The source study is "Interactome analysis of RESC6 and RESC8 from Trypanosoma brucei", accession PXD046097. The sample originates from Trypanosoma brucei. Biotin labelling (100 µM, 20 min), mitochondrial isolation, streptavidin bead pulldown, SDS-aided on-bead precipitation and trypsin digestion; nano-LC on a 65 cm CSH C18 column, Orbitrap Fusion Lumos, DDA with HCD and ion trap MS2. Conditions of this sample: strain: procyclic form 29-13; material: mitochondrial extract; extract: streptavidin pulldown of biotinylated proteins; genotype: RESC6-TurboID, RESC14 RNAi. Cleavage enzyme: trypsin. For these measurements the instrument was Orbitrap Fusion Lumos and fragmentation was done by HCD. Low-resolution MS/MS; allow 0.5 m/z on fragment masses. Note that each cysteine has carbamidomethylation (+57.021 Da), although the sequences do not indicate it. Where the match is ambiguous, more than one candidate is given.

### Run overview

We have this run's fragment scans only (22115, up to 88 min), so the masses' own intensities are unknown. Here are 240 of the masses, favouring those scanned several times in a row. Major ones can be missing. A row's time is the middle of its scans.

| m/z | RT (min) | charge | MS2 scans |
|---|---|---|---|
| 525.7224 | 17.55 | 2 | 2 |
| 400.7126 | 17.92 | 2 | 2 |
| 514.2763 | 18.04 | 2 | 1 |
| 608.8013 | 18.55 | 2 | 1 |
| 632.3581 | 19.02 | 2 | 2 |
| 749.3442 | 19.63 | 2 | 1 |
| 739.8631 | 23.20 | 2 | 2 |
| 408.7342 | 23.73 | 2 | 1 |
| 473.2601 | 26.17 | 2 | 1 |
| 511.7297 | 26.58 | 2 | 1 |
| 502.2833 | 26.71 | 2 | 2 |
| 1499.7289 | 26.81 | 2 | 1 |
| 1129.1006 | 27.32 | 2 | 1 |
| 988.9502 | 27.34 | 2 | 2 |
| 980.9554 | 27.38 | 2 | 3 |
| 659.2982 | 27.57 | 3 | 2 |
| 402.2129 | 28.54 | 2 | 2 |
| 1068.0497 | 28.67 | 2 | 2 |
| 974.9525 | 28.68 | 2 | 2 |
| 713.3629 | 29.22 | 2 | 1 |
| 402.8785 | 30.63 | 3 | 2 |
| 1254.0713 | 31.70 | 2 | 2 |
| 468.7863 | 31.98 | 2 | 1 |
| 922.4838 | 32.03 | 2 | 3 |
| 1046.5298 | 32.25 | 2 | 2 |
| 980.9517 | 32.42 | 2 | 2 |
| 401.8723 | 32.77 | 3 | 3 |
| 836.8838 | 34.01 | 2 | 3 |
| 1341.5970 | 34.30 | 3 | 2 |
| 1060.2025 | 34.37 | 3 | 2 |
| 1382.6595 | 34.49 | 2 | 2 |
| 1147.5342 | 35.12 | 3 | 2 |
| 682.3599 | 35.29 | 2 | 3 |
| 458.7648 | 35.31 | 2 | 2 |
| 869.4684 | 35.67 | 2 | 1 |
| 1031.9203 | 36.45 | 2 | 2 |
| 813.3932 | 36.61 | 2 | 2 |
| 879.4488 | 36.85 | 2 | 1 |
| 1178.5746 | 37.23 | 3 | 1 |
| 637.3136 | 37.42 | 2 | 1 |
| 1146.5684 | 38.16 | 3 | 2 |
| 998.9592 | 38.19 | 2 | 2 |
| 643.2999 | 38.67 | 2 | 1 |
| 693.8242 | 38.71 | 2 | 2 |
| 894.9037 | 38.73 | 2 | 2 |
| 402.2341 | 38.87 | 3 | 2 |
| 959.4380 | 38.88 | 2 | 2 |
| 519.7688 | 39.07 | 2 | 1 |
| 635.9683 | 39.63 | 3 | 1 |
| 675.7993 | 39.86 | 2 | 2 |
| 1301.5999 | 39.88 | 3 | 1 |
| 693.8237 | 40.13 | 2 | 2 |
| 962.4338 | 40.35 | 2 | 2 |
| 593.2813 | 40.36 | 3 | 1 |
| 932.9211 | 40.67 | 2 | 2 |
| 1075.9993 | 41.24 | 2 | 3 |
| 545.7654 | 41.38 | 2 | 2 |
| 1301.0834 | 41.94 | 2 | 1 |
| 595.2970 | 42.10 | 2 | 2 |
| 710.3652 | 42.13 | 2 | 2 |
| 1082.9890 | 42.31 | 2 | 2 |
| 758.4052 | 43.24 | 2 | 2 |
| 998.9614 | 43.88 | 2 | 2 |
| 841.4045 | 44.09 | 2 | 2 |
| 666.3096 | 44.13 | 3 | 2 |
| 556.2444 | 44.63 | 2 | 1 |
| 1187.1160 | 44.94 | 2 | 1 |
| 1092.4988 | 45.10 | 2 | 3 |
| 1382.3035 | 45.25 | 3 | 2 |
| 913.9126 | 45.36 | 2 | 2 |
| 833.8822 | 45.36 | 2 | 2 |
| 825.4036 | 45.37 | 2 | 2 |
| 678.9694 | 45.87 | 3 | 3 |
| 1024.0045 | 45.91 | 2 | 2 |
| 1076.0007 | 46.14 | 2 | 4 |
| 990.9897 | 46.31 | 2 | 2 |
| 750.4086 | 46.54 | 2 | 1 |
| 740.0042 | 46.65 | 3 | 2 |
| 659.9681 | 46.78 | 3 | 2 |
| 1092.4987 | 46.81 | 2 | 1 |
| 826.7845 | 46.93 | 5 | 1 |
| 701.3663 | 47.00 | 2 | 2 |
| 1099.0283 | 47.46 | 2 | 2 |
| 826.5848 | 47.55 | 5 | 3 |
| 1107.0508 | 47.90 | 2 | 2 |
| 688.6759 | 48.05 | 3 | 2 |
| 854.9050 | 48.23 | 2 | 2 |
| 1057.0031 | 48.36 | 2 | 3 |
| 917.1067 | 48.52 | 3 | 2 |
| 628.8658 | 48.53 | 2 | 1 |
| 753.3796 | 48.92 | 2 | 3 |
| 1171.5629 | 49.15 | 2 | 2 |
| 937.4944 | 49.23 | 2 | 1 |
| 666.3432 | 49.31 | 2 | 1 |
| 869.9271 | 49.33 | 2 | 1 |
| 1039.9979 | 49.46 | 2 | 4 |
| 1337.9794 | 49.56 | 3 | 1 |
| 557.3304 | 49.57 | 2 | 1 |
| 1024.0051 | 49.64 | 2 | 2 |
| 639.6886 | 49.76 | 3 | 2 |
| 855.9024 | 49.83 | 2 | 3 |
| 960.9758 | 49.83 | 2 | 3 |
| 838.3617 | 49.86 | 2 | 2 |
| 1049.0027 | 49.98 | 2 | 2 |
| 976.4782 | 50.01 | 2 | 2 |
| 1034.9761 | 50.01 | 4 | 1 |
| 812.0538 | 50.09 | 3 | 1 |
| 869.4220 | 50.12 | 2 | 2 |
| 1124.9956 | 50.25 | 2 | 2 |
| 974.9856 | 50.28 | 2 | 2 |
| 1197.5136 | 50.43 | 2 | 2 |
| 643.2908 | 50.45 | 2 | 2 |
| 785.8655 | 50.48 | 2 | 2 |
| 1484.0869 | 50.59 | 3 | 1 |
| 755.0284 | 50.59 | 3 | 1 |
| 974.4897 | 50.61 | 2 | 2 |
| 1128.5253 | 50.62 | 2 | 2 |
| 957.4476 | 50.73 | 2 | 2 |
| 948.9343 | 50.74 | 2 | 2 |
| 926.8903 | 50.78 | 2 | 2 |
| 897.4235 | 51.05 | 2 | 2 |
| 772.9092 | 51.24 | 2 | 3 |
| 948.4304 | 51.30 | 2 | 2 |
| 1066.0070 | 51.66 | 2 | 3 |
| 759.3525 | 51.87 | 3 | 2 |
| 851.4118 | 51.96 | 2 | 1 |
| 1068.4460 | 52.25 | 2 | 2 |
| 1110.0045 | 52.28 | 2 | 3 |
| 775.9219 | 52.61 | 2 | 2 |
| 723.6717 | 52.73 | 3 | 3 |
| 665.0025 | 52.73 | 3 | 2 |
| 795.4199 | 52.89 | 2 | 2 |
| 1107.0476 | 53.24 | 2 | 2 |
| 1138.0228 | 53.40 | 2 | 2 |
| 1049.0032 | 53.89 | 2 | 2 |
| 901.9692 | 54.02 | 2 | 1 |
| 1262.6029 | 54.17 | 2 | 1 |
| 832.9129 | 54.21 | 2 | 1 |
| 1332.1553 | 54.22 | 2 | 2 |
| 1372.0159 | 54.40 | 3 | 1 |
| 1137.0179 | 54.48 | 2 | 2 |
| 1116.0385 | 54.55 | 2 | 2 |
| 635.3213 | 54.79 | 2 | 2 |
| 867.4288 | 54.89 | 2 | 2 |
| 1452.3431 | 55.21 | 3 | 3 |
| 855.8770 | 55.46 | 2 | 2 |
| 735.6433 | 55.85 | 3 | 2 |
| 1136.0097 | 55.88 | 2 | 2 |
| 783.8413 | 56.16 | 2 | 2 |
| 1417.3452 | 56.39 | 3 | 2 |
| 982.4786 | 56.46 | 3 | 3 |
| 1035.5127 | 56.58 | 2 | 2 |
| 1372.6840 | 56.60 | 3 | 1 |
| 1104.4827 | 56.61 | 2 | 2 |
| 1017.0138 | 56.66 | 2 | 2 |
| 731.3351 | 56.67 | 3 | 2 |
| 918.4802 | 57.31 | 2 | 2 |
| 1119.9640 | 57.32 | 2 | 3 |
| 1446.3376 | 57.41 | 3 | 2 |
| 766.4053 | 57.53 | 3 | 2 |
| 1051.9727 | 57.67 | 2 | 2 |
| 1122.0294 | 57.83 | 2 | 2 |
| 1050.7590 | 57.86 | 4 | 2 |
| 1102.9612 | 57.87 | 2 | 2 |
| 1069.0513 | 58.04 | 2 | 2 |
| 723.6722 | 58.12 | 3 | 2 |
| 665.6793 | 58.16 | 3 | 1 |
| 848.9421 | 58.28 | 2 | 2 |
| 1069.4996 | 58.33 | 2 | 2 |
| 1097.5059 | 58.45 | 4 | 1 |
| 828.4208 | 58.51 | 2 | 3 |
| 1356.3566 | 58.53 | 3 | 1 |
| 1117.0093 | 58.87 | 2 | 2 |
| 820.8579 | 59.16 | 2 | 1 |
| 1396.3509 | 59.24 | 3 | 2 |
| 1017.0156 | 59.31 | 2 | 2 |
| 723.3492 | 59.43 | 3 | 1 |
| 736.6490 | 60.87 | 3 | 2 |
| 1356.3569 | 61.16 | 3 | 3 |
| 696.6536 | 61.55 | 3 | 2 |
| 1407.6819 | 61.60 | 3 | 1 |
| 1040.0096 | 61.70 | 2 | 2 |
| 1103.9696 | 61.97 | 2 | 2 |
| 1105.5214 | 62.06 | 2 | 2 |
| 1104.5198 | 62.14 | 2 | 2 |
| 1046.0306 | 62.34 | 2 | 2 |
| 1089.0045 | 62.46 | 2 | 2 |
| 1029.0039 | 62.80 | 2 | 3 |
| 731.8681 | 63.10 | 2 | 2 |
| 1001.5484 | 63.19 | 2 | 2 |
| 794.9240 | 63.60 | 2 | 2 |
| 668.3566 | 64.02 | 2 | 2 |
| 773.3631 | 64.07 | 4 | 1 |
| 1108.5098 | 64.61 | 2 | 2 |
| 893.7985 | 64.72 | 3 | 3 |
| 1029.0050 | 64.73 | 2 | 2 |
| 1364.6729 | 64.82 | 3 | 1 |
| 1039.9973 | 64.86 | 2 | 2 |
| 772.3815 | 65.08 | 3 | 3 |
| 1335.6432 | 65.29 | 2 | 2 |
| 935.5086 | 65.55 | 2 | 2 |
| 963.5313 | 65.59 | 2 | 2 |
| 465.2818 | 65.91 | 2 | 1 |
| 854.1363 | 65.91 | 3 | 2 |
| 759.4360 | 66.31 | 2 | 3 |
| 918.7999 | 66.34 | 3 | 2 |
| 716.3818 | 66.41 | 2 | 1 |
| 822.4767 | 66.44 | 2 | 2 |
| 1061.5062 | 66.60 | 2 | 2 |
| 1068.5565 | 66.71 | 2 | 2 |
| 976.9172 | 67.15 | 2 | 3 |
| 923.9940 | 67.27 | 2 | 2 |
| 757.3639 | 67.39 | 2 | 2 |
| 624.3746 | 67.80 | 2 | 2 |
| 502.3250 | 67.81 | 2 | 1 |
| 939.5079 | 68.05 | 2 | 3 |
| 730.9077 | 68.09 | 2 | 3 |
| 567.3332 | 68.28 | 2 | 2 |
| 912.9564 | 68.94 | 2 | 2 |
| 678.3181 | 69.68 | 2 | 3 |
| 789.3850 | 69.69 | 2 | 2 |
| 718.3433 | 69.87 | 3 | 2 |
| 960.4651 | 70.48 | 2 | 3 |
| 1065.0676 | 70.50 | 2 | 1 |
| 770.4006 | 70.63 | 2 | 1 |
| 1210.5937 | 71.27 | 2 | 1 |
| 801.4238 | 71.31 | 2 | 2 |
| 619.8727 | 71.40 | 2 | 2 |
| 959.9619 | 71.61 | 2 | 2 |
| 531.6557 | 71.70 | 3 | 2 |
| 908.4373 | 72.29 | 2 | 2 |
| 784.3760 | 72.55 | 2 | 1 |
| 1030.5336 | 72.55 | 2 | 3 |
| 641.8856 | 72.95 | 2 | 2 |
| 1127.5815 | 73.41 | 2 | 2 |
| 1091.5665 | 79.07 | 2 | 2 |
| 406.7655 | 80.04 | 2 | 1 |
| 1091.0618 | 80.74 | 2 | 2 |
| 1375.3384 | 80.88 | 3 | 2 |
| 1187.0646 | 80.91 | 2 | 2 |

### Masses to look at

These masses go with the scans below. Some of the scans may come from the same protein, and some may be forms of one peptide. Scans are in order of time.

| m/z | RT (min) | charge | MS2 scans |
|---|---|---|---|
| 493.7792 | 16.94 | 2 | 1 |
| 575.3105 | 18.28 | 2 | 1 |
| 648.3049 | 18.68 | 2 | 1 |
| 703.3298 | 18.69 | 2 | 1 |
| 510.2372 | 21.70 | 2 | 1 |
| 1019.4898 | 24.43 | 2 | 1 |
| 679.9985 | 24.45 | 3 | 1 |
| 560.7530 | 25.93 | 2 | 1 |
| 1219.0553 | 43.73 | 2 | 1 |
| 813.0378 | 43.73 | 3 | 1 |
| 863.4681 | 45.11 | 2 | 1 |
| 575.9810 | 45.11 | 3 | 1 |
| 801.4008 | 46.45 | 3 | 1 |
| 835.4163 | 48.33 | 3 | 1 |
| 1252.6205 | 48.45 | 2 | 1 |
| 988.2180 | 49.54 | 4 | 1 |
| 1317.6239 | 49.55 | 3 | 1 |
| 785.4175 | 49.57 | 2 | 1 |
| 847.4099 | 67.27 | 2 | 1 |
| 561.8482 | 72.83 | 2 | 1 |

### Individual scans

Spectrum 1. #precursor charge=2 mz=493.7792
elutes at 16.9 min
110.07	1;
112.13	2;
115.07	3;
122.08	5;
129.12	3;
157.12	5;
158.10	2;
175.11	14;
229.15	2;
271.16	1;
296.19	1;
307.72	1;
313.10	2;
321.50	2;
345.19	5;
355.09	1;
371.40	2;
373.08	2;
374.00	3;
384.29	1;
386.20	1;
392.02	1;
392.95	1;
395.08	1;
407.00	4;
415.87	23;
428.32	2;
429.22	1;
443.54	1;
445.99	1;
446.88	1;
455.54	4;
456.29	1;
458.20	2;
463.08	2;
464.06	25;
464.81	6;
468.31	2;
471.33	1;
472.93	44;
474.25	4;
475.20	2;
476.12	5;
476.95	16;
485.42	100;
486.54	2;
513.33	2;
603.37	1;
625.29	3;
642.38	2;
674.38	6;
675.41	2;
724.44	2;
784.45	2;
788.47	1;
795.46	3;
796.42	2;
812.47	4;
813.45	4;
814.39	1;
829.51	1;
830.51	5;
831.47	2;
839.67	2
Annotated peaks: y1 +R at 175.11, y3 +VA at 345.19, y4 +E at 474.25, y6 +AE at 674.38, y7 +R at 830.51, y7^2 at 415.87, y1-18 at 157.12, y7-17 at 813.45, b5-17 at 625.29, b7-17 at 795.46, a1 at 129.12, a7 at 784.45, y4+i at 475.20, y6+i at 675.41, b7-17+i at 796.42, y7-17+i at 814.39, y7+i at 831.47
First choice: RRAEEVAR
Certainty: firm, 99%
From: Kinetoplast-associated protein, putative (Tb08.10K10.440, Q57YV4)

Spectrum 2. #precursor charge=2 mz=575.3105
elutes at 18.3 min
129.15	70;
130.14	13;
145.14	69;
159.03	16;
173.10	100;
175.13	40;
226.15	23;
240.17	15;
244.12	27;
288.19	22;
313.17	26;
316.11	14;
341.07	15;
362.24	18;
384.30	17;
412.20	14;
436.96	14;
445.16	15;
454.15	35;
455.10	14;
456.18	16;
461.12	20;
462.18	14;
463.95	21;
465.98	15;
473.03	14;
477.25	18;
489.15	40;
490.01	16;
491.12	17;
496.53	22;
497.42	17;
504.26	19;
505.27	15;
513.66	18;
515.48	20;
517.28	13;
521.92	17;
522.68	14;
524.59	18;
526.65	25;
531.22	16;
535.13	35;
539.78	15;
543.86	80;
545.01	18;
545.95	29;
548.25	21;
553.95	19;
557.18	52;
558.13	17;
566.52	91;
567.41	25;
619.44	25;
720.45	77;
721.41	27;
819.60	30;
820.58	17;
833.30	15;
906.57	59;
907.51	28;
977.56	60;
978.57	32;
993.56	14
Annotated peaks: y3 +SKK at 362.24, y4 +D at 477.25, y5 +A at 548.25, y6 +A at 619.44, y7 +T at 720.45, y8 +V at 819.60, y9 +S at 906.57, y9^2 at 454.15, y10 +A at 977.56, b2 +TA at 173.10, b3 +A at 244.12, y1-18 at 129.15, b3-18 at 226.15, b4-18 at 313.17, b5-18 at 412.20, a2 at 145.14, parent-18^2 at 566.52, y7+i at 721.41, y8+i at 820.58, y9+i at 907.51, y10+i at 978.57
First choice: TAASVTAADSKK
Certainty: firm, 99%
From: Electron transfer protein, putative (Tb08.28L1.450, Q57YX5)

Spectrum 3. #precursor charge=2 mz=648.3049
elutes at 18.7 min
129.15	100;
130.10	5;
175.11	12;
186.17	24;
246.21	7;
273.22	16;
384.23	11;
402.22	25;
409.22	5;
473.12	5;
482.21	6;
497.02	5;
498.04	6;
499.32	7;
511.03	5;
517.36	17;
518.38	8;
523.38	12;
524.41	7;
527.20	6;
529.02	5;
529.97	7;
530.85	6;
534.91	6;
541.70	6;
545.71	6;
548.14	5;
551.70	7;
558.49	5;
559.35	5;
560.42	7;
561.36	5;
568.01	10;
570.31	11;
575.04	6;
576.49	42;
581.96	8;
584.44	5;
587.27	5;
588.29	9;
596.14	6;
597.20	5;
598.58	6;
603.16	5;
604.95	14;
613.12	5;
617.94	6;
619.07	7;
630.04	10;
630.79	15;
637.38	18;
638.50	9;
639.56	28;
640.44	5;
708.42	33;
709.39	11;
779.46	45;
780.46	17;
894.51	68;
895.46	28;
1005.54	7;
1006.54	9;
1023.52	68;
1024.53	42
Annotated peaks: y1 +R at 175.11, y2 +A at 246.21, y3 +Y at 409.22, y4 +N at 523.38, y5 +N at 637.38, y6 +A at 708.42, y7 +A at 779.46, y8 +D at 894.51, y9 +E at 1023.52, y10^2 +K at 576.49, y11^2 +G at 604.95, b3 +SGK at 273.22, b4 +E at 402.22, b5 +D at 517.36, b6 +A at 588.29, y9-18 at 1005.54, y9-17 at 1006.54, b4-18 at 384.23, b5-18 at 499.32, b6-18 at 570.31, a6 at 560.42, parent-18^2 at 639.56, b5+i at 518.38, y5+i at 638.50, y6+i at 709.39, y7+i at 780.46, y8+i at 895.46, y9+i at 1024.53
First choice: SGKEDAANNYAR
Certainty: firm, 99%
From: Tubulin alpha chain (TB927.1.2340, Q4GYY5)

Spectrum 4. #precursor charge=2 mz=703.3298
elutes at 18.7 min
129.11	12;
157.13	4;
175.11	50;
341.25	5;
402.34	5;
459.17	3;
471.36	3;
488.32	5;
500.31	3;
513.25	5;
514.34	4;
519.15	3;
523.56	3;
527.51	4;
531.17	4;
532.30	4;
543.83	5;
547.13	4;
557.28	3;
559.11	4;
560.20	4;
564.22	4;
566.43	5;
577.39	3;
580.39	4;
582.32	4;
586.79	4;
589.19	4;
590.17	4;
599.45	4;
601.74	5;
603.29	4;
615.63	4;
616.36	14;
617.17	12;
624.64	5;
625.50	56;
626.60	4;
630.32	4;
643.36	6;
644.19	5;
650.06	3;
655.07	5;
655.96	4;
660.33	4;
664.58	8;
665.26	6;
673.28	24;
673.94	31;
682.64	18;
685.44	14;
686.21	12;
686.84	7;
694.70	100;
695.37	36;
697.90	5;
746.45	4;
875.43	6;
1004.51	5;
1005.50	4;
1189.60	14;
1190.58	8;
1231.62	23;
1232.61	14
Annotated peaks: y1 +R at 175.11, y3 +AR at 402.34, y5 +EE at 660.33, y10^2 at 625.50, b4 at 488.32, b6 +EE at 746.45, b7 +E at 875.43, b8 +E at 1004.51, b10 +AR at 1231.62, y1-18 at 157.13, y5-17 at 643.36, b3-18 at 341.25, b4-17 at 471.36, b5-18 at 599.45, a1 at 129.11, b10^2 or y10-18^2 at 616.36, parent-18^2 at 694.70, b8+i at 1005.50
First choice: RMAEEEEEARR
Certainty: firm, 99%
From: Kinetoplast-associated protein, putative (Tb08.10K10.440, Q57YV4)

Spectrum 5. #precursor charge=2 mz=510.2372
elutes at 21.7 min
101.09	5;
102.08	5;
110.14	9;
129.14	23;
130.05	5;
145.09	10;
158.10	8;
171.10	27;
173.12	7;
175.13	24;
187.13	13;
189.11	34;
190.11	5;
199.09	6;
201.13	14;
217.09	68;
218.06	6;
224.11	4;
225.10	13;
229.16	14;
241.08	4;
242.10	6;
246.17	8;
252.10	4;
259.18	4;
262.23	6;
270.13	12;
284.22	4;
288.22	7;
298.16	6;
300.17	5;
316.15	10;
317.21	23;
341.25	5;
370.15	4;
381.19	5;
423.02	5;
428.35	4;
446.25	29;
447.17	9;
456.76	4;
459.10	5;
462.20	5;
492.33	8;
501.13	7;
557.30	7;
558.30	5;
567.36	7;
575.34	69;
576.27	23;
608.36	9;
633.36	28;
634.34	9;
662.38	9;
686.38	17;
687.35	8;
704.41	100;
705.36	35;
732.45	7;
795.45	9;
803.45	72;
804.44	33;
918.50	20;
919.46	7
Annotated peaks: y1 +R at 175.13, y2 +A at 246.17, y3 +A at 317.21, y4 +E at 446.25, y5 +E at 575.34, y6 +E at 704.41, y7 +V at 803.45, y8 +D at 918.50, b2 +TD at 217.09, b3 +V at 316.15, y1-17 at 158.10, y2-17 at 229.16, y3-17 at 300.17, y5-18 at 557.30, b2-18 at 199.09, b3-18 at 298.16, a2 at 189.11, y4+i at 447.17, y5+i at 576.27, y6+i at 705.36, y7+i at 804.44, y8+i at 919.46
First choice: TDVEEEAAR
Certainty: firm, 99%
From: Kinetoplast-associated protein, putative (Tb08.10K10.440, Q57YV4)

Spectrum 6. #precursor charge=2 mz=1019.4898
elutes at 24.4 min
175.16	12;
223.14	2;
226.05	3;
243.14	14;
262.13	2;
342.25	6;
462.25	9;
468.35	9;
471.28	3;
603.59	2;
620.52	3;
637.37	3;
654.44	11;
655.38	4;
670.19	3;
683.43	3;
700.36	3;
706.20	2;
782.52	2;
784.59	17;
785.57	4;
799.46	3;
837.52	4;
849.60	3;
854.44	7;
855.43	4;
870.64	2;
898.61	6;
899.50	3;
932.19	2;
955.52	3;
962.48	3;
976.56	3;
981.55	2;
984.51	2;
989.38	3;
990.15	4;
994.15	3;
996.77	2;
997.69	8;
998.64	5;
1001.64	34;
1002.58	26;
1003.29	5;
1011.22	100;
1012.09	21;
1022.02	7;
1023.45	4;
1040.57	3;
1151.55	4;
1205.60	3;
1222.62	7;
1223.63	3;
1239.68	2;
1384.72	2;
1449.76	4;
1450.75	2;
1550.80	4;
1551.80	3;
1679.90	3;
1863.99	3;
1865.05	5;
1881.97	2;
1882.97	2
Annotated peaks: y1 +R at 175.16, y3 +HR at 468.35, y5 +GE at 654.44, y7 +AE at 854.44, y9 +GE at 1040.57, y11 +AQ at 1239.68, y11^2 at 620.52, y15^2 at 784.59, y17^2 +VE at 898.61, y18^2 +Q at 962.48, b2 +NQ at 243.14, b3 +V at 342.25, b4 +E at 471.28, b7 +TGA at 700.36, b8 +V at 799.46, b14 at 1384.72, b18 at 1863.99, y5-17 at 637.37, y7-17 at 837.52, y9-17 at 1023.45, y10-17 at 1151.55, y11-17 at 1222.62, y14-17 at 1449.76, y15-17 at 1550.80, b2-17 at 226.05, b7-17 at 683.43, b8-17 at 782.52, b10-17 at 981.55, y5+i at 655.38, y7+i at 855.43, y11-17+i at 1223.63, y14-17+i at 1450.75, y15-17+i at 1551.80
First choice: NQVETGAVAQGEAEGEHRR
Certainty: firm, 99%
From: Kinetoplast-associated protein, putative (Tb08.10K10.440, Q57YV4)

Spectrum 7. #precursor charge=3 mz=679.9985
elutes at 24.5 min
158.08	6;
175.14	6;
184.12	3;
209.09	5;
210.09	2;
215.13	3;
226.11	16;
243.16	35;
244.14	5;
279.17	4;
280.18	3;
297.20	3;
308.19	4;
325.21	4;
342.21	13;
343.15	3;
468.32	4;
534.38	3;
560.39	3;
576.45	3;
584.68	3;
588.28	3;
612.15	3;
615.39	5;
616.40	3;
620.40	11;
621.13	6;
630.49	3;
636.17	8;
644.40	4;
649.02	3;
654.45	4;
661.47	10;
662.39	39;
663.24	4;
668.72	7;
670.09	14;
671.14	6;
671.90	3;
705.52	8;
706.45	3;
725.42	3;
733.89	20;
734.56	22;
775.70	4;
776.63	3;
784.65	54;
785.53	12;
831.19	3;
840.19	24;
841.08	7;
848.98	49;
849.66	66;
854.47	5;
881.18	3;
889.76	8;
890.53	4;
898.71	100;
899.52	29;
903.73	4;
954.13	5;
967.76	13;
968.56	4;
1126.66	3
Same neutral mass as scan 6, in a different charge state and at about the same time. Recurring here: that scan's b2, b3, y1, y3, y5, y11^2, y15^2 and y17^2.
Annotated peaks: y1 +R at 175.14, y3 +HR at 468.32, y5 +GE at 654.45, y11^2 at 620.40, y12^2 +V at 670.09, y13^2 +A at 705.52, y14^2 +G at 733.89, y15^2 +T at 784.65, y16^2 +E at 848.98, y17^2 +V at 898.71, b2 +NQ at 243.16, b3 +V at 342.21, y1-17 at 158.08, y16-18^2 at 840.19, b2-17 at 226.11, b3-17 at 325.21, a2 at 215.13
First choice: NQVETGAVAQGEAEGEHRR
Certainty: firm, 99%
From: Kinetoplast-associated protein, putative (Tb08.10K10.440, Q57YV4)

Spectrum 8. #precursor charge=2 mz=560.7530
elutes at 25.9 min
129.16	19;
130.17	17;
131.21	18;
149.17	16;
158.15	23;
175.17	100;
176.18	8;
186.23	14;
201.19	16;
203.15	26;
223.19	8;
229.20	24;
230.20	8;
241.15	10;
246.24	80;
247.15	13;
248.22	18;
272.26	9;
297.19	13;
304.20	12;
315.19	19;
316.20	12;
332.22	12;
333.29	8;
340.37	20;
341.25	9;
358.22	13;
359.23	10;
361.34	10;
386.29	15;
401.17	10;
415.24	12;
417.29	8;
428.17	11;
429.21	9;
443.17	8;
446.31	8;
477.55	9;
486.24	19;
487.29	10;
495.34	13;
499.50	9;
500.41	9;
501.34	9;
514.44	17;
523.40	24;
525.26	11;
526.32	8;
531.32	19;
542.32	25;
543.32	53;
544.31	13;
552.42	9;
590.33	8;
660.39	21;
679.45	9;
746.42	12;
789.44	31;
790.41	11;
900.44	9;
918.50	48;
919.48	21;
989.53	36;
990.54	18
Annotated peaks: y3 +LER at 417.29, y4 +N at 531.32, y5 +E at 660.39, y6 +E at 789.44, y7 +E at 918.50, y8 +A at 989.53, y8^2 at 495.34, b2 +MA at 203.15, b3 +E at 332.22, b5 +EE at 590.33, y1-17 at 158.15, y7-18 at 900.44, b4-18 at 443.17, y1 or a2 at 175.17, y2 or a3 at 304.20, y6+i at 790.41, y7+i at 919.48, y8+i at 990.54
First choice: MAEEENLER
Certainty: firm, 99%
From: Kinetoplast-associated protein, putative (Tb08.10K10.440, Q57YV4)

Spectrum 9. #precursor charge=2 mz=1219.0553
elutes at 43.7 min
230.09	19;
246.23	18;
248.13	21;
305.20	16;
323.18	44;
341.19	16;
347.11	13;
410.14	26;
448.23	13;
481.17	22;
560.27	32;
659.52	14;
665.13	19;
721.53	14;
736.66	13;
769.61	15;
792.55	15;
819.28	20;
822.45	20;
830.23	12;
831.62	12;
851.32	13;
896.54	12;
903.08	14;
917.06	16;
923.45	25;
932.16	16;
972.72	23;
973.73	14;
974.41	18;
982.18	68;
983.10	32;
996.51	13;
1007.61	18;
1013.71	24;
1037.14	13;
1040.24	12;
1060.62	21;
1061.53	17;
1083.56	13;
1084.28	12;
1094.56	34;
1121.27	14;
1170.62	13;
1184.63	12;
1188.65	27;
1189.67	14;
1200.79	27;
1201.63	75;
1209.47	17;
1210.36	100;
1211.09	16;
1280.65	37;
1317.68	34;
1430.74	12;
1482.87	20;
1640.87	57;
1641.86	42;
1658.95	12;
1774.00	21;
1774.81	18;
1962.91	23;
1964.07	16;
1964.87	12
Annotated peaks: y2 +TK at 248.13, y3 +V at 347.11, y4 +T at 448.23, y7 +ESQ at 792.55, y8 +M at 923.45, y9 +H at 1060.62, y10 +Q at 1188.65, y11 +E at 1317.68, y11^2 at 659.52, y12 +I at 1430.74, y14 +NN at 1658.95, y14^2 at 830.23, y15 +D at 1774.00, y17^2 +AF at 996.51, y18^2 +S at 1040.24, y19^2 +S at 1083.56, b10 at 1007.61, y10-18 at 1170.62, b4-18 at 341.19, parent-18^2 at 1210.36, y9+i at 1061.53, y10+i at 1189.67
First choice: EAASSAFDNNIEQHMESQTVTK
Certainty: firm, 99%
From: Kinetoplast-associated protein, putative (Tb08.10K10.440, Q57YV4)

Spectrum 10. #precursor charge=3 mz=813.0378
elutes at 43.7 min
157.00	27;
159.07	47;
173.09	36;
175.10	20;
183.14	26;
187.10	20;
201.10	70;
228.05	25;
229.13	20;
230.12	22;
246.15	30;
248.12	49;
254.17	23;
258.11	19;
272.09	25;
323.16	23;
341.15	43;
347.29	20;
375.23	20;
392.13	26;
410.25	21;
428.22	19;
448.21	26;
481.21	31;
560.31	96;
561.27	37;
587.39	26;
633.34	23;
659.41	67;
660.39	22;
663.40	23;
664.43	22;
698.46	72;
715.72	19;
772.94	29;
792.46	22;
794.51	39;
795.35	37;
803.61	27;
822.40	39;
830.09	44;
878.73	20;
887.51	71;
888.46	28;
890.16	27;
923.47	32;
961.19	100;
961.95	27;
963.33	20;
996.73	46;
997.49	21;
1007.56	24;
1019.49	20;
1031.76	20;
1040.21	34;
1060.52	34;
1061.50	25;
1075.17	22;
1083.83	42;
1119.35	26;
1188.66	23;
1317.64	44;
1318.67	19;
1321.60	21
Same neutral mass as scan 9, in a different charge state and at about the same time. Recurring here: scan 9's y9, y10, y11, y11^2, y14^2, y17^2, y18^2 and y19^2.
Annotated peaks: y2 +TK at 248.12, y3 +V at 347.29, y4 +T at 448.21, y6 +SQ at 663.40, y7 +E at 792.46, y8 +M at 923.47, y9 +H at 1060.52, y10 +Q at 1188.66, y11 +E at 1317.64, y11^2 at 659.41, y12^2 +I at 715.72, y13^2 +N at 772.94, y14^2 +N at 830.09, y15^2 +D at 887.51, y16^2 +F at 961.19, y17^2 +A at 996.73, y18^2 +S at 1040.21, y19^2 +S at 1083.83, y20^2 +A at 1119.35, b2 +EA at 201.10, b3 +A at 272.09, b10 at 1007.56, y2-18 at 230.12, b2-18 at 183.14, b3-18 at 254.17, b4-18 at 341.15, b5-18 at 428.22, a2 at 173.09, y9+i at 1061.50, y11+i at 1318.67
First choice: EAASSAFDNNIEQHMESQTVTK
Certainty: firm, 99%
From: Kinetoplast-associated protein, putative (Tb08.10K10.440, Q57YV4)

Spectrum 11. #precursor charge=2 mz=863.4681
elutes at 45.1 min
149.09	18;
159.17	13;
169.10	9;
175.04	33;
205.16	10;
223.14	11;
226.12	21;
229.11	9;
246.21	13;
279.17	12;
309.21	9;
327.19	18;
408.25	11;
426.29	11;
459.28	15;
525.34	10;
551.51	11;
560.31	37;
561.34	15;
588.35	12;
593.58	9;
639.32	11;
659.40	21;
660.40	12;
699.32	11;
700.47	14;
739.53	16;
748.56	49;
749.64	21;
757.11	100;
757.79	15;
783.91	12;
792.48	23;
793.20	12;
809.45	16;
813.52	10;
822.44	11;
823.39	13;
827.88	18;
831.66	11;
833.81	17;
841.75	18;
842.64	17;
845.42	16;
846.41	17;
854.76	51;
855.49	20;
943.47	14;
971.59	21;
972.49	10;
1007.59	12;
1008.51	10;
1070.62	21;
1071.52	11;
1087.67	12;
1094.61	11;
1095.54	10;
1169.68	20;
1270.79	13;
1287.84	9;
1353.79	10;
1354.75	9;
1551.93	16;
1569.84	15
Annotated peaks: y1 +R at 175.04, y3 +QR at 459.28, y4 +E at 588.35, y9 at 1087.67, y11 +TV at 1287.84, y13^2 +PQ at 757.11, y14^2 +A at 792.48, y15^2 +A at 827.88, b7 at 639.32, b15 at 1551.93, y9-17 at 1070.62, y10-17 at 1169.68, y5-18 or y12-18^2 at 699.32, parent-18^2 at 854.76, y9-17+i at 1071.52
First choice: AAAPQTVVSALEEQRR
Certainty: firm, 99%
From: Kinetoplast-associated protein, putative (Tb08.10K10.440, Q57YV4)

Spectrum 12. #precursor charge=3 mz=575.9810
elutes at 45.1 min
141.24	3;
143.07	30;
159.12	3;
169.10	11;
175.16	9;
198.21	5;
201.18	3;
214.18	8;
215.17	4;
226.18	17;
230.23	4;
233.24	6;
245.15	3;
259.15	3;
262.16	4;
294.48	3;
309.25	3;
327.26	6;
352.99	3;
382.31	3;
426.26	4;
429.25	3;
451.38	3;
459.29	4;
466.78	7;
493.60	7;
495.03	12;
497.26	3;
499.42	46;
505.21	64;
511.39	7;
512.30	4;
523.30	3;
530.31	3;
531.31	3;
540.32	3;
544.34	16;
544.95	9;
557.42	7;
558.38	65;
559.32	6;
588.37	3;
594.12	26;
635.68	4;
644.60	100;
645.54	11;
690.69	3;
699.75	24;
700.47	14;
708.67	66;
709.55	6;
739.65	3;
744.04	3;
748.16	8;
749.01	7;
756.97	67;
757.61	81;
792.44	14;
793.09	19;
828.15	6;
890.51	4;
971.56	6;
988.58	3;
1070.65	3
The same neutral mass as scan 11, in a different charge state and at about the same time. The peaks in common include scan 11's y1, y3, y4, y13^2, y14^2 and y15^2.
Annotated peaks: y1 +R at 175.16, y3 +QR at 459.29, y4 +E at 588.37, y8 at 988.58, y8^2 at 495.03, y9^2 +V at 544.34, y10^2 +V at 594.12, y11^2 +T at 644.60, y12^2 +Q at 708.67, y13^2 +P at 756.97, y14^2 +A at 792.44, y15^2 +A at 828.15, b2 +AA at 143.07, b3 +A at 214.18, b6 +PQT at 540.32, y13-18^2 at 748.16, b11^2 or y13^3 at 505.21, y12-18^2 or y12-17^2 at 699.75
First choice: AAAPQTVVSALEEQRR
Certainty: firm, 99%
From: Kinetoplast-associated protein, putative (Tb08.10K10.440, Q57YV4)

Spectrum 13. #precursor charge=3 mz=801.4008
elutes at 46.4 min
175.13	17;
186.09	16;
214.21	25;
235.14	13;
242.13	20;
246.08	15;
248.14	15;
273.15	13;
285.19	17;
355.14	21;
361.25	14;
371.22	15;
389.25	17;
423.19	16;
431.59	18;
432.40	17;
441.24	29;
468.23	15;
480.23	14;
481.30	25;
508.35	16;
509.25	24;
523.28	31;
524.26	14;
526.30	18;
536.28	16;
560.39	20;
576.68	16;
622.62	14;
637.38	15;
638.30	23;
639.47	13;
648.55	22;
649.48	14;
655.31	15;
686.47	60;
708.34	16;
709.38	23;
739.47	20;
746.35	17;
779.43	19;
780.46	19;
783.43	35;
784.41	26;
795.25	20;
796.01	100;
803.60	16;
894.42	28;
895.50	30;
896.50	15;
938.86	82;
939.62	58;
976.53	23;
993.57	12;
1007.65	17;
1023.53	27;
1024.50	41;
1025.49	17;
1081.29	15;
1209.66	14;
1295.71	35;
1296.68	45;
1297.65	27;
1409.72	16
Against scan 3, the neutral mass is about 1106.59 Da heavier. Recurring here: that scan's y1, y2, y4 and y10^2.
Annotated peaks: y1 +R at 175.13, y2 +A at 246.08, y4 +NY at 523.28, y5 +N[+0.9840] at 638.30, y6 +A at 709.38, y7 +A at 780.46, y8 +D at 895.50, y9 +E at 1024.50, y10^2 +K at 576.68, y11 +G at 1209.66, y12 +S at 1296.68, y13 +I at 1409.72, y17^2 at 938.86, y18^2 +H at 1007.65, y19^2 +F at 1081.29, b2 +QL at 242.13, b3 +F at 389.25, b4 +H at 526.30, b8 at 993.57, b3-18 at 371.22, b4-17 at 509.25, b8-17 at 976.53, a2 at 214.21, a3 at 361.25, b4-18 or y14^3 at 508.35, y4+i at 524.26, y8+i at 896.50, y9+i at 1025.49, y12+i at 1297.65
First choice: QLFHPEQLISGKEDAAN[+0.9840]NYAR
Certainty: fair, 65%
Close rivals: QLFHPEQLISGKEDAANN[+0.9840]YAR (speculative, 25%)
The site of the modification is ambiguous.
From: Tubulin alpha chain (TB927.1.2340, Q4GYY5)

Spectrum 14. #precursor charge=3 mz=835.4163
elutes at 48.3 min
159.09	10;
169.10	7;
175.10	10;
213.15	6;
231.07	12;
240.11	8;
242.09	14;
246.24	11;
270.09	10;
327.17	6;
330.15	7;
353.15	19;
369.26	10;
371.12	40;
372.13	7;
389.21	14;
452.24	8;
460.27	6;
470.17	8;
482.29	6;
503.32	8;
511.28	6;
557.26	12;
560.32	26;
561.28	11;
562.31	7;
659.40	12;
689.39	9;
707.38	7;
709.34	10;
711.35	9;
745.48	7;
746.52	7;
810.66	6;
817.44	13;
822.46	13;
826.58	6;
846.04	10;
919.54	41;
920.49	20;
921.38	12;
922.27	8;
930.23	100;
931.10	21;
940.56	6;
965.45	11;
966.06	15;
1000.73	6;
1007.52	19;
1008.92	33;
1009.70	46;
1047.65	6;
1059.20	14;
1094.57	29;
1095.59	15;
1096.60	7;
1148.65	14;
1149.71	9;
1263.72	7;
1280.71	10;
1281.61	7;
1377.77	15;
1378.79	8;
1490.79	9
Annotated peaks: y1 +R at 175.10, y6 at 709.34, y7 +I at 822.46, y8 +P at 919.54, y9 +K at 1047.65, y10 +T at 1148.65, y11 +D at 1263.72, y12 +N at 1377.77, y12^2 at 689.39, y13 +L at 1490.79, y15^2 +AE at 846.04, y17^2 +PA at 930.23, y18^2 +A at 965.45, y19^2 +S at 1008.92, b2 +GT at 159.09, b4 +TE at 389.21, b3-18 at 242.09, b4-18 at 371.12, b5-18 at 470.17, b6-18 at 557.26, b4-18+i at 372.13, y8+i at 920.49, y10+i at 1149.71, y12+i at 1378.79
First choice: GTTEVSAPAAELNDTKPIFGNSER
Certainty: firm, 99%
From: Kinetoplast-associated protein, putative (Tb08.10K10.440, Q57YV4)

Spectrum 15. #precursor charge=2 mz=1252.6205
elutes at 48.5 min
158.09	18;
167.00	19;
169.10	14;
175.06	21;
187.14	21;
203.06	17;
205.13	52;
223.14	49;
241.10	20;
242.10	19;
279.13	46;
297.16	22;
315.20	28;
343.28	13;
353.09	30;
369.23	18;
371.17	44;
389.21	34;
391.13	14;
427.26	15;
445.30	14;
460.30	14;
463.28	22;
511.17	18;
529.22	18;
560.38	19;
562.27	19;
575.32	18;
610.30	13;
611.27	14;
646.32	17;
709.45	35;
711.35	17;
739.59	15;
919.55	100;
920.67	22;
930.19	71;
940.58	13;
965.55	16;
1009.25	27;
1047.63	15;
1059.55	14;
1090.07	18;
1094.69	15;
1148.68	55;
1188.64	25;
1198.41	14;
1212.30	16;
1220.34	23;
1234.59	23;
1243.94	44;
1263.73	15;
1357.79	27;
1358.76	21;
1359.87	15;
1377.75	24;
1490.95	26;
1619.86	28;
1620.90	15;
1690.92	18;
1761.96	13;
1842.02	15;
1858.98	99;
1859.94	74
Same neutral mass as scan 14, at another charge and at about the same time. The peaks in common include scan 14's y9, y10, y11, y12, y13, y17^2, y18^2 and y19^2.
Annotated peaks: y1 +R at 175.06, y3 +SE at 391.13, y5 +GN at 562.27, y6 +F at 709.45, y8 +PI at 919.55, y9 +K at 1047.63, y10 +T at 1148.68, y11 +D at 1263.73, y12 +N at 1377.75, y13 +L at 1490.95, y14 +E at 1619.86, y15 +A at 1690.92, y16 +A at 1761.96, y17 +P at 1858.98, y17^2 at 930.19, y18^2 +A at 965.55, y19^2 +S at 1009.25, b4 at 389.21, b6 +VS at 575.32, b7 +A at 646.32, y1-17 at 158.09, y17-17 at 1842.02, b4-18 at 371.17, a5 at 460.30, parent-18^2 at 1243.94, y8+i at 920.67, y14+i at 1620.90, y17+i at 1859.94
First choice: GTTEVSAPAAELNDTKPIFGNSER
Certainty: firm, 99%
From: Kinetoplast-associated protein, putative (Tb08.10K10.440, Q57YV4)

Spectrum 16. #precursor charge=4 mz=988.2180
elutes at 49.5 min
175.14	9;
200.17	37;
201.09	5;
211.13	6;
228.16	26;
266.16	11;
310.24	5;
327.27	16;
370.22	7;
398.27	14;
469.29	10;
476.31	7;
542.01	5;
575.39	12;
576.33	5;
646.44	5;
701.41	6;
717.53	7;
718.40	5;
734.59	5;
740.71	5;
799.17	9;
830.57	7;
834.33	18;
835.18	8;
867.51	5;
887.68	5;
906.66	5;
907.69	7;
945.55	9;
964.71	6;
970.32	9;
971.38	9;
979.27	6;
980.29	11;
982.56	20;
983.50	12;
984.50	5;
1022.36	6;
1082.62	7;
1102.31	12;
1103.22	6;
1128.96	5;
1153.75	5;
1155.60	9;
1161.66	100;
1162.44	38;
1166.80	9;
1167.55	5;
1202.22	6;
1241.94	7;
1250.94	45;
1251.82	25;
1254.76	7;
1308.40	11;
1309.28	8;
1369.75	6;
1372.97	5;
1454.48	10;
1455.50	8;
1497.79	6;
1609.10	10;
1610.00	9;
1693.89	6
Annotated peaks: y1 +R at 175.14, y4^2 +EVK at 266.16, y6 +AV at 701.41, y7 +E at 830.57, y8 +D at 945.55, y9 +H at 1082.62, y9^2 at 542.01, y10 +A at 1153.75, y11 +T at 1254.76, y12 +D at 1369.75, y13 +Q at 1497.79, y14^2 +V at 799.17, y17^2 +DSE at 964.71, y19^2 +CD at 1102.31, y20^2 +E at 1166.80, y21^2 +A at 1202.22, y22^2 +P at 1250.94, y22^3 at 834.33, y23^2 +D at 1308.40, y25^2 +YE at 1454.48, y28^2 +PLV at 1609.10, y30^3 +PA at 1128.96, y31^3 +P at 1161.66, b2 +NI at 228.16, b3 +V at 327.27, b4 +A at 398.27, b5 +A at 469.29, b8 +PPA at 734.59, b2-17 at 211.13, b3-17 at 310.24, b7-17 at 646.44, a2 at 200.17
First choice: NIVAAPPAPLVYEDPAECDDSEVQDTAHDEAVEVKR
Certainty: firm, 99%
From: Kinetoplast-associated protein, putative (Tb08.10K10.440, Q57YV4)

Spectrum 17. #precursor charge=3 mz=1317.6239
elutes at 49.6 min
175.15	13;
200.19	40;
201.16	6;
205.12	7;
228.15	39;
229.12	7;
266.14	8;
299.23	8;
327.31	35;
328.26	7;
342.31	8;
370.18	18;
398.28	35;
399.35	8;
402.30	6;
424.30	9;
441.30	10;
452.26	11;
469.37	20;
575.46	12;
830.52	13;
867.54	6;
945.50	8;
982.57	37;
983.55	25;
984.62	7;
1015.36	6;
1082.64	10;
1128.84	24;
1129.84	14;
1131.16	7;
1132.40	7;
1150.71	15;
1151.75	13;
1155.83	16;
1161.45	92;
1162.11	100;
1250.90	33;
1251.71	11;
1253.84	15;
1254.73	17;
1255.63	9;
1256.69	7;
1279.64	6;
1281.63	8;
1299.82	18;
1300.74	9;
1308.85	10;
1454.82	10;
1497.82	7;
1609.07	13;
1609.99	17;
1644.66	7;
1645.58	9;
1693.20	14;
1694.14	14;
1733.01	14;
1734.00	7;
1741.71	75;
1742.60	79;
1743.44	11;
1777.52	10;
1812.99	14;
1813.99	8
Compared with scan 16, this peptide measures about 1.01 Da heavier. Shared peaks include that scan's y7, y8, y9, y11, y22^2, y23^2, y25^2 and y28^2.
Annotated peaks: y1 +R at 175.15, y3 +VK at 402.30, y4^2 +E at 266.14, y7 +EAV at 830.52, y8 +D at 945.50, y9 +H at 1082.64, y11 +TA at 1254.73, y22^2 at 1250.90, y23^2 +D at 1308.85, y25^2 +YE at 1454.82, y28^2 +PLV at 1609.07, y29^2 +A at 1644.66, y30^2 +P at 1693.20, y31^2 +P at 1741.71, y32^2 +A at 1777.52, y33^2 +A at 1812.99, y35^3 +IV at 1279.64, b2 +NI at 228.15, b3 +V at 327.31, b4 +A at 398.28, b5 +A at 469.37, y23-18^2 at 1299.82, y31-18^2 at 1733.01, b5-17 at 452.26, a2 at 200.19, a3 at 299.23, a5 at 441.30, b4+i at 399.35, y11+i at 1255.63
First choice: NIVAAPPAPLVYEDPAECDDSEVQ[+0.9840]DTAHDEAVEVKR
Certainty: tentative, 50%
Close rivals: NIVAAPPAPLVYEDPAECDDSEVQDTAHDEAVEVKR isolated at M+1 (speculative, 20%)
A deamidated peptide is hard to tell from a heavier isotope of the unmodified one.
From: Kinetoplast-associated protein, putative (Tb08.10K10.440, Q57YV4), if the peptide is right

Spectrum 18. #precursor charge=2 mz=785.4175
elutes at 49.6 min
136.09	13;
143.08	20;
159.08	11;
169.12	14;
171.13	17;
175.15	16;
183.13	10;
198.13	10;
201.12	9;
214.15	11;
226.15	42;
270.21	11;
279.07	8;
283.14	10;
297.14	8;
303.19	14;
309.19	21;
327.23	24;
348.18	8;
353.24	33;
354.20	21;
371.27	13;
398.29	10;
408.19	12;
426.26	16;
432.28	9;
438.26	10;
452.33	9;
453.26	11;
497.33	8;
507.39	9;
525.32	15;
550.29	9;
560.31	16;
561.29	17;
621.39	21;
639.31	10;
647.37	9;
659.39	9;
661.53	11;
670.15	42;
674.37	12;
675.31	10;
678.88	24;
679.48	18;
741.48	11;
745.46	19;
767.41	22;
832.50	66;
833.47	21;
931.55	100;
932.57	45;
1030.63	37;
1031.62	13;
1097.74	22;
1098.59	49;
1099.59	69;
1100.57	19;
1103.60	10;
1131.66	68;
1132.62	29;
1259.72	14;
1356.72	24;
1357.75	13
Relative to scan 12, this peptide measures about 156.10 Da lighter. The peaks in common include scan 12's b2, b3 and y1. Moved by the same mass, divided by the ion's charge: scan 12's y3 to 303.19 (y2 here), y4 to 432.28 (y3 here), y8 to 832.50 (y7 here), y13^2 to 678.88 (y12^2 here).
Annotated peaks: y1 +R at 175.15, y2 +Q at 303.19, y3 +E at 432.28, y4 +E at 561.29, y5 +L at 674.37, y6 +A at 745.46, y7 +S at 832.50, y8 +V at 931.55, y9 +V at 1030.63, y10 +T at 1131.66, y11 +Q at 1259.72, y12 +P at 1356.72, y12^2 at 678.88, b2 +AA at 143.08, b3 +A at 214.15, b7 at 639.31, y12-18^2 at 670.15, b7-18 at 621.39, a4 at 283.14, y7+i at 833.47, y8+i at 932.57, y9+i at 1031.62, y10+i at 1132.62, y12+i at 1357.75
First choice: AAAPQTVVSALEEQR
Certainty: firm, 99%
From: Kinetoplast-associated protein, putative (Tb08.10K10.440, Q57YV4)

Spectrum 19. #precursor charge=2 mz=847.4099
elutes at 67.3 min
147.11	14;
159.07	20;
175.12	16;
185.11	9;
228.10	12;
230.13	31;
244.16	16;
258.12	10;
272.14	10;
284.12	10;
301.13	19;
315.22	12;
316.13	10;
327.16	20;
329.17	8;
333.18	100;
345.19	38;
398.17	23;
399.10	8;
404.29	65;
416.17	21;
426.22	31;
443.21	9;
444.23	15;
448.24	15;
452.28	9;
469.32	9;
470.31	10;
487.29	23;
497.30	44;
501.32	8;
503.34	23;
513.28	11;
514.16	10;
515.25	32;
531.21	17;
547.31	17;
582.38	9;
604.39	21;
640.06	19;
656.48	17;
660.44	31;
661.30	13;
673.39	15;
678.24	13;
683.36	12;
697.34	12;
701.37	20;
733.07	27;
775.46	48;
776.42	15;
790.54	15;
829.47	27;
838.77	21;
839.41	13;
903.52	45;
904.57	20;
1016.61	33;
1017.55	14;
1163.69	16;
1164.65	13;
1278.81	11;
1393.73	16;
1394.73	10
Annotated peaks: y1 +R at 175.12, y3 +SA at 333.18, y4 +D at 448.24, y5 +V at 547.31, y6 +L at 660.44, y7 +D at 775.46, y8 +K at 903.52, y8^2 at 452.28, y9 +L at 1016.61, y10 +F at 1163.69, y10^2 at 582.38, y11 +D at 1278.81, y11^2 at 640.06, y12 +D at 1393.73, y12^2 at 697.34, y13^2 +A at 733.07, y14^2 +D at 790.54, b2 +ND at 230.13, b3 +A at 301.13, b4 +D at 416.17, b5 +D at 531.21, b6 +F at 678.24, y2-18 at 228.10, y3-18 at 315.22, b3-17 at 284.12, b4-18 at 398.17, b5-18 at 513.28, y7+i at 776.42, y8+i at 904.57, y9+i at 1017.55, y10+i at 1164.65, y12+i at 1394.73
First choice: NDADDFLKDLVDSAR
Certainty: firm, 99%
From: Methyltransferase type 11 domain-containing protein (Tb09.211.4450, Q38D66)

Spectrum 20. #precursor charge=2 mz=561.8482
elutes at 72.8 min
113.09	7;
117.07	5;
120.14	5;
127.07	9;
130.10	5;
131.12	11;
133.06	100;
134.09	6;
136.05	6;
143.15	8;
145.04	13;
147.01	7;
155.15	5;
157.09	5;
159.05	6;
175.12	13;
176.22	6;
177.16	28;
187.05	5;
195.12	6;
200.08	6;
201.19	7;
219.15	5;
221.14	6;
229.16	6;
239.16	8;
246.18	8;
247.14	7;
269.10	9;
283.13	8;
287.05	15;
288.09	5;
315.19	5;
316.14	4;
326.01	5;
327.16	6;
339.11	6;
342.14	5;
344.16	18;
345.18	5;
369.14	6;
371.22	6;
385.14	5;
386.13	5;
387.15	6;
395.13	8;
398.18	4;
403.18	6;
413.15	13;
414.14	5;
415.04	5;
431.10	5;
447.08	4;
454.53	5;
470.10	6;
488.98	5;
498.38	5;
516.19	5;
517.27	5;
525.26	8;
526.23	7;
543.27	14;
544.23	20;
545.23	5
Annotated peaks: nothing assigned
First choice: no reliable match

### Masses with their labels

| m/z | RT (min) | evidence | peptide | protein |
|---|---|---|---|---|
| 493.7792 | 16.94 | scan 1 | RRAEEVAR | Tb08.10K10.440 |
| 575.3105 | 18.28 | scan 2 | TAASVTAADSKK | Tb08.28L1.450 |
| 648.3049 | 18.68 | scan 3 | SGKEDAANNYAR | Tubulin alpha chain (Q4GYY5) |
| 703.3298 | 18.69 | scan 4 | RMAEEEEEARR | Tb08.10K10.440 |
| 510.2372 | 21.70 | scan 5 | TDVEEEAAR | Tb08.10K10.440 |
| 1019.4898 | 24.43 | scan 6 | NQVETGAVAQGEAEGEHRR | Tb08.10K10.440 |
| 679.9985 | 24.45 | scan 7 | NQVETGAVAQGEAEGEHRR | Tb08.10K10.440 |
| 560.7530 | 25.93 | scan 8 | MAEEENLER | Tb08.10K10.440 |
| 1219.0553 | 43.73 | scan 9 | EAASSAFDNNIEQHMESQTVTK | Tb08.10K10.440 |
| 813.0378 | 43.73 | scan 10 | EAASSAFDNNIEQHMESQTVTK | Tb08.10K10.440 |
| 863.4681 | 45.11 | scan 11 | AAAPQTVVSALEEQRR | Tb08.10K10.440 |
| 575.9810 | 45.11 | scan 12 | AAAPQTVVSALEEQRR | Tb08.10K10.440 |
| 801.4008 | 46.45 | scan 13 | QLFHPEQLISGKEDAAN[+0.9840]NYAR (site uncertain) | Tubulin alpha chain (Q4GYY5) |
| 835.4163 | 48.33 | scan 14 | GTTEVSAPAAELNDTKPIFGNSER | Tb08.10K10.440 |
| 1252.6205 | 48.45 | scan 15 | GTTEVSAPAAELNDTKPIFGNSER | Tb08.10K10.440 |
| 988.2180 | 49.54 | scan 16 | NIVAAPPAPLVYEDPAECDDSEVQDTAHDEAVEVKR | Tb08.10K10.440 |
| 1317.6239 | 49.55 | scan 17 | NIVAAPPAPLVYEDPAECDDSEVQ[+0.9840]DTAHDEAVEVKR (uncertain) | Tb08.10K10.440, if the peptide is right |
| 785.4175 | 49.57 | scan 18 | AAAPQTVVSALEEQR | Tb08.10K10.440 |
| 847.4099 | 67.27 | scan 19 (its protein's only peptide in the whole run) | NDADDFLKDLVDSAR | Methyltransferase type 11 domain-containing protein (Q38D66) (rests on one peptide) |
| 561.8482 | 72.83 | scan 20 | no label | - |

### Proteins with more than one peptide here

- Scans 1, 4, 5, 6, 7, 8, 9, 10, 11, 12, 14, 15, 16 and 18: 10 peptides of Kinetoplast-associated protein, putative (Tb08.10K10.440, Q57YV4). These scans cover residues 97-118, 169-184, 187-222, 238-261, 361-379, 408-424, 747-757 and 819-827 of its 1028 residues. Scan 17 may belong here too.
- Scans 3 and 13: 2 peptides of Tubulin alpha chain (TB927.1.2340, Q4GYY5). These scans cover residues 85-105 of its 451 residues.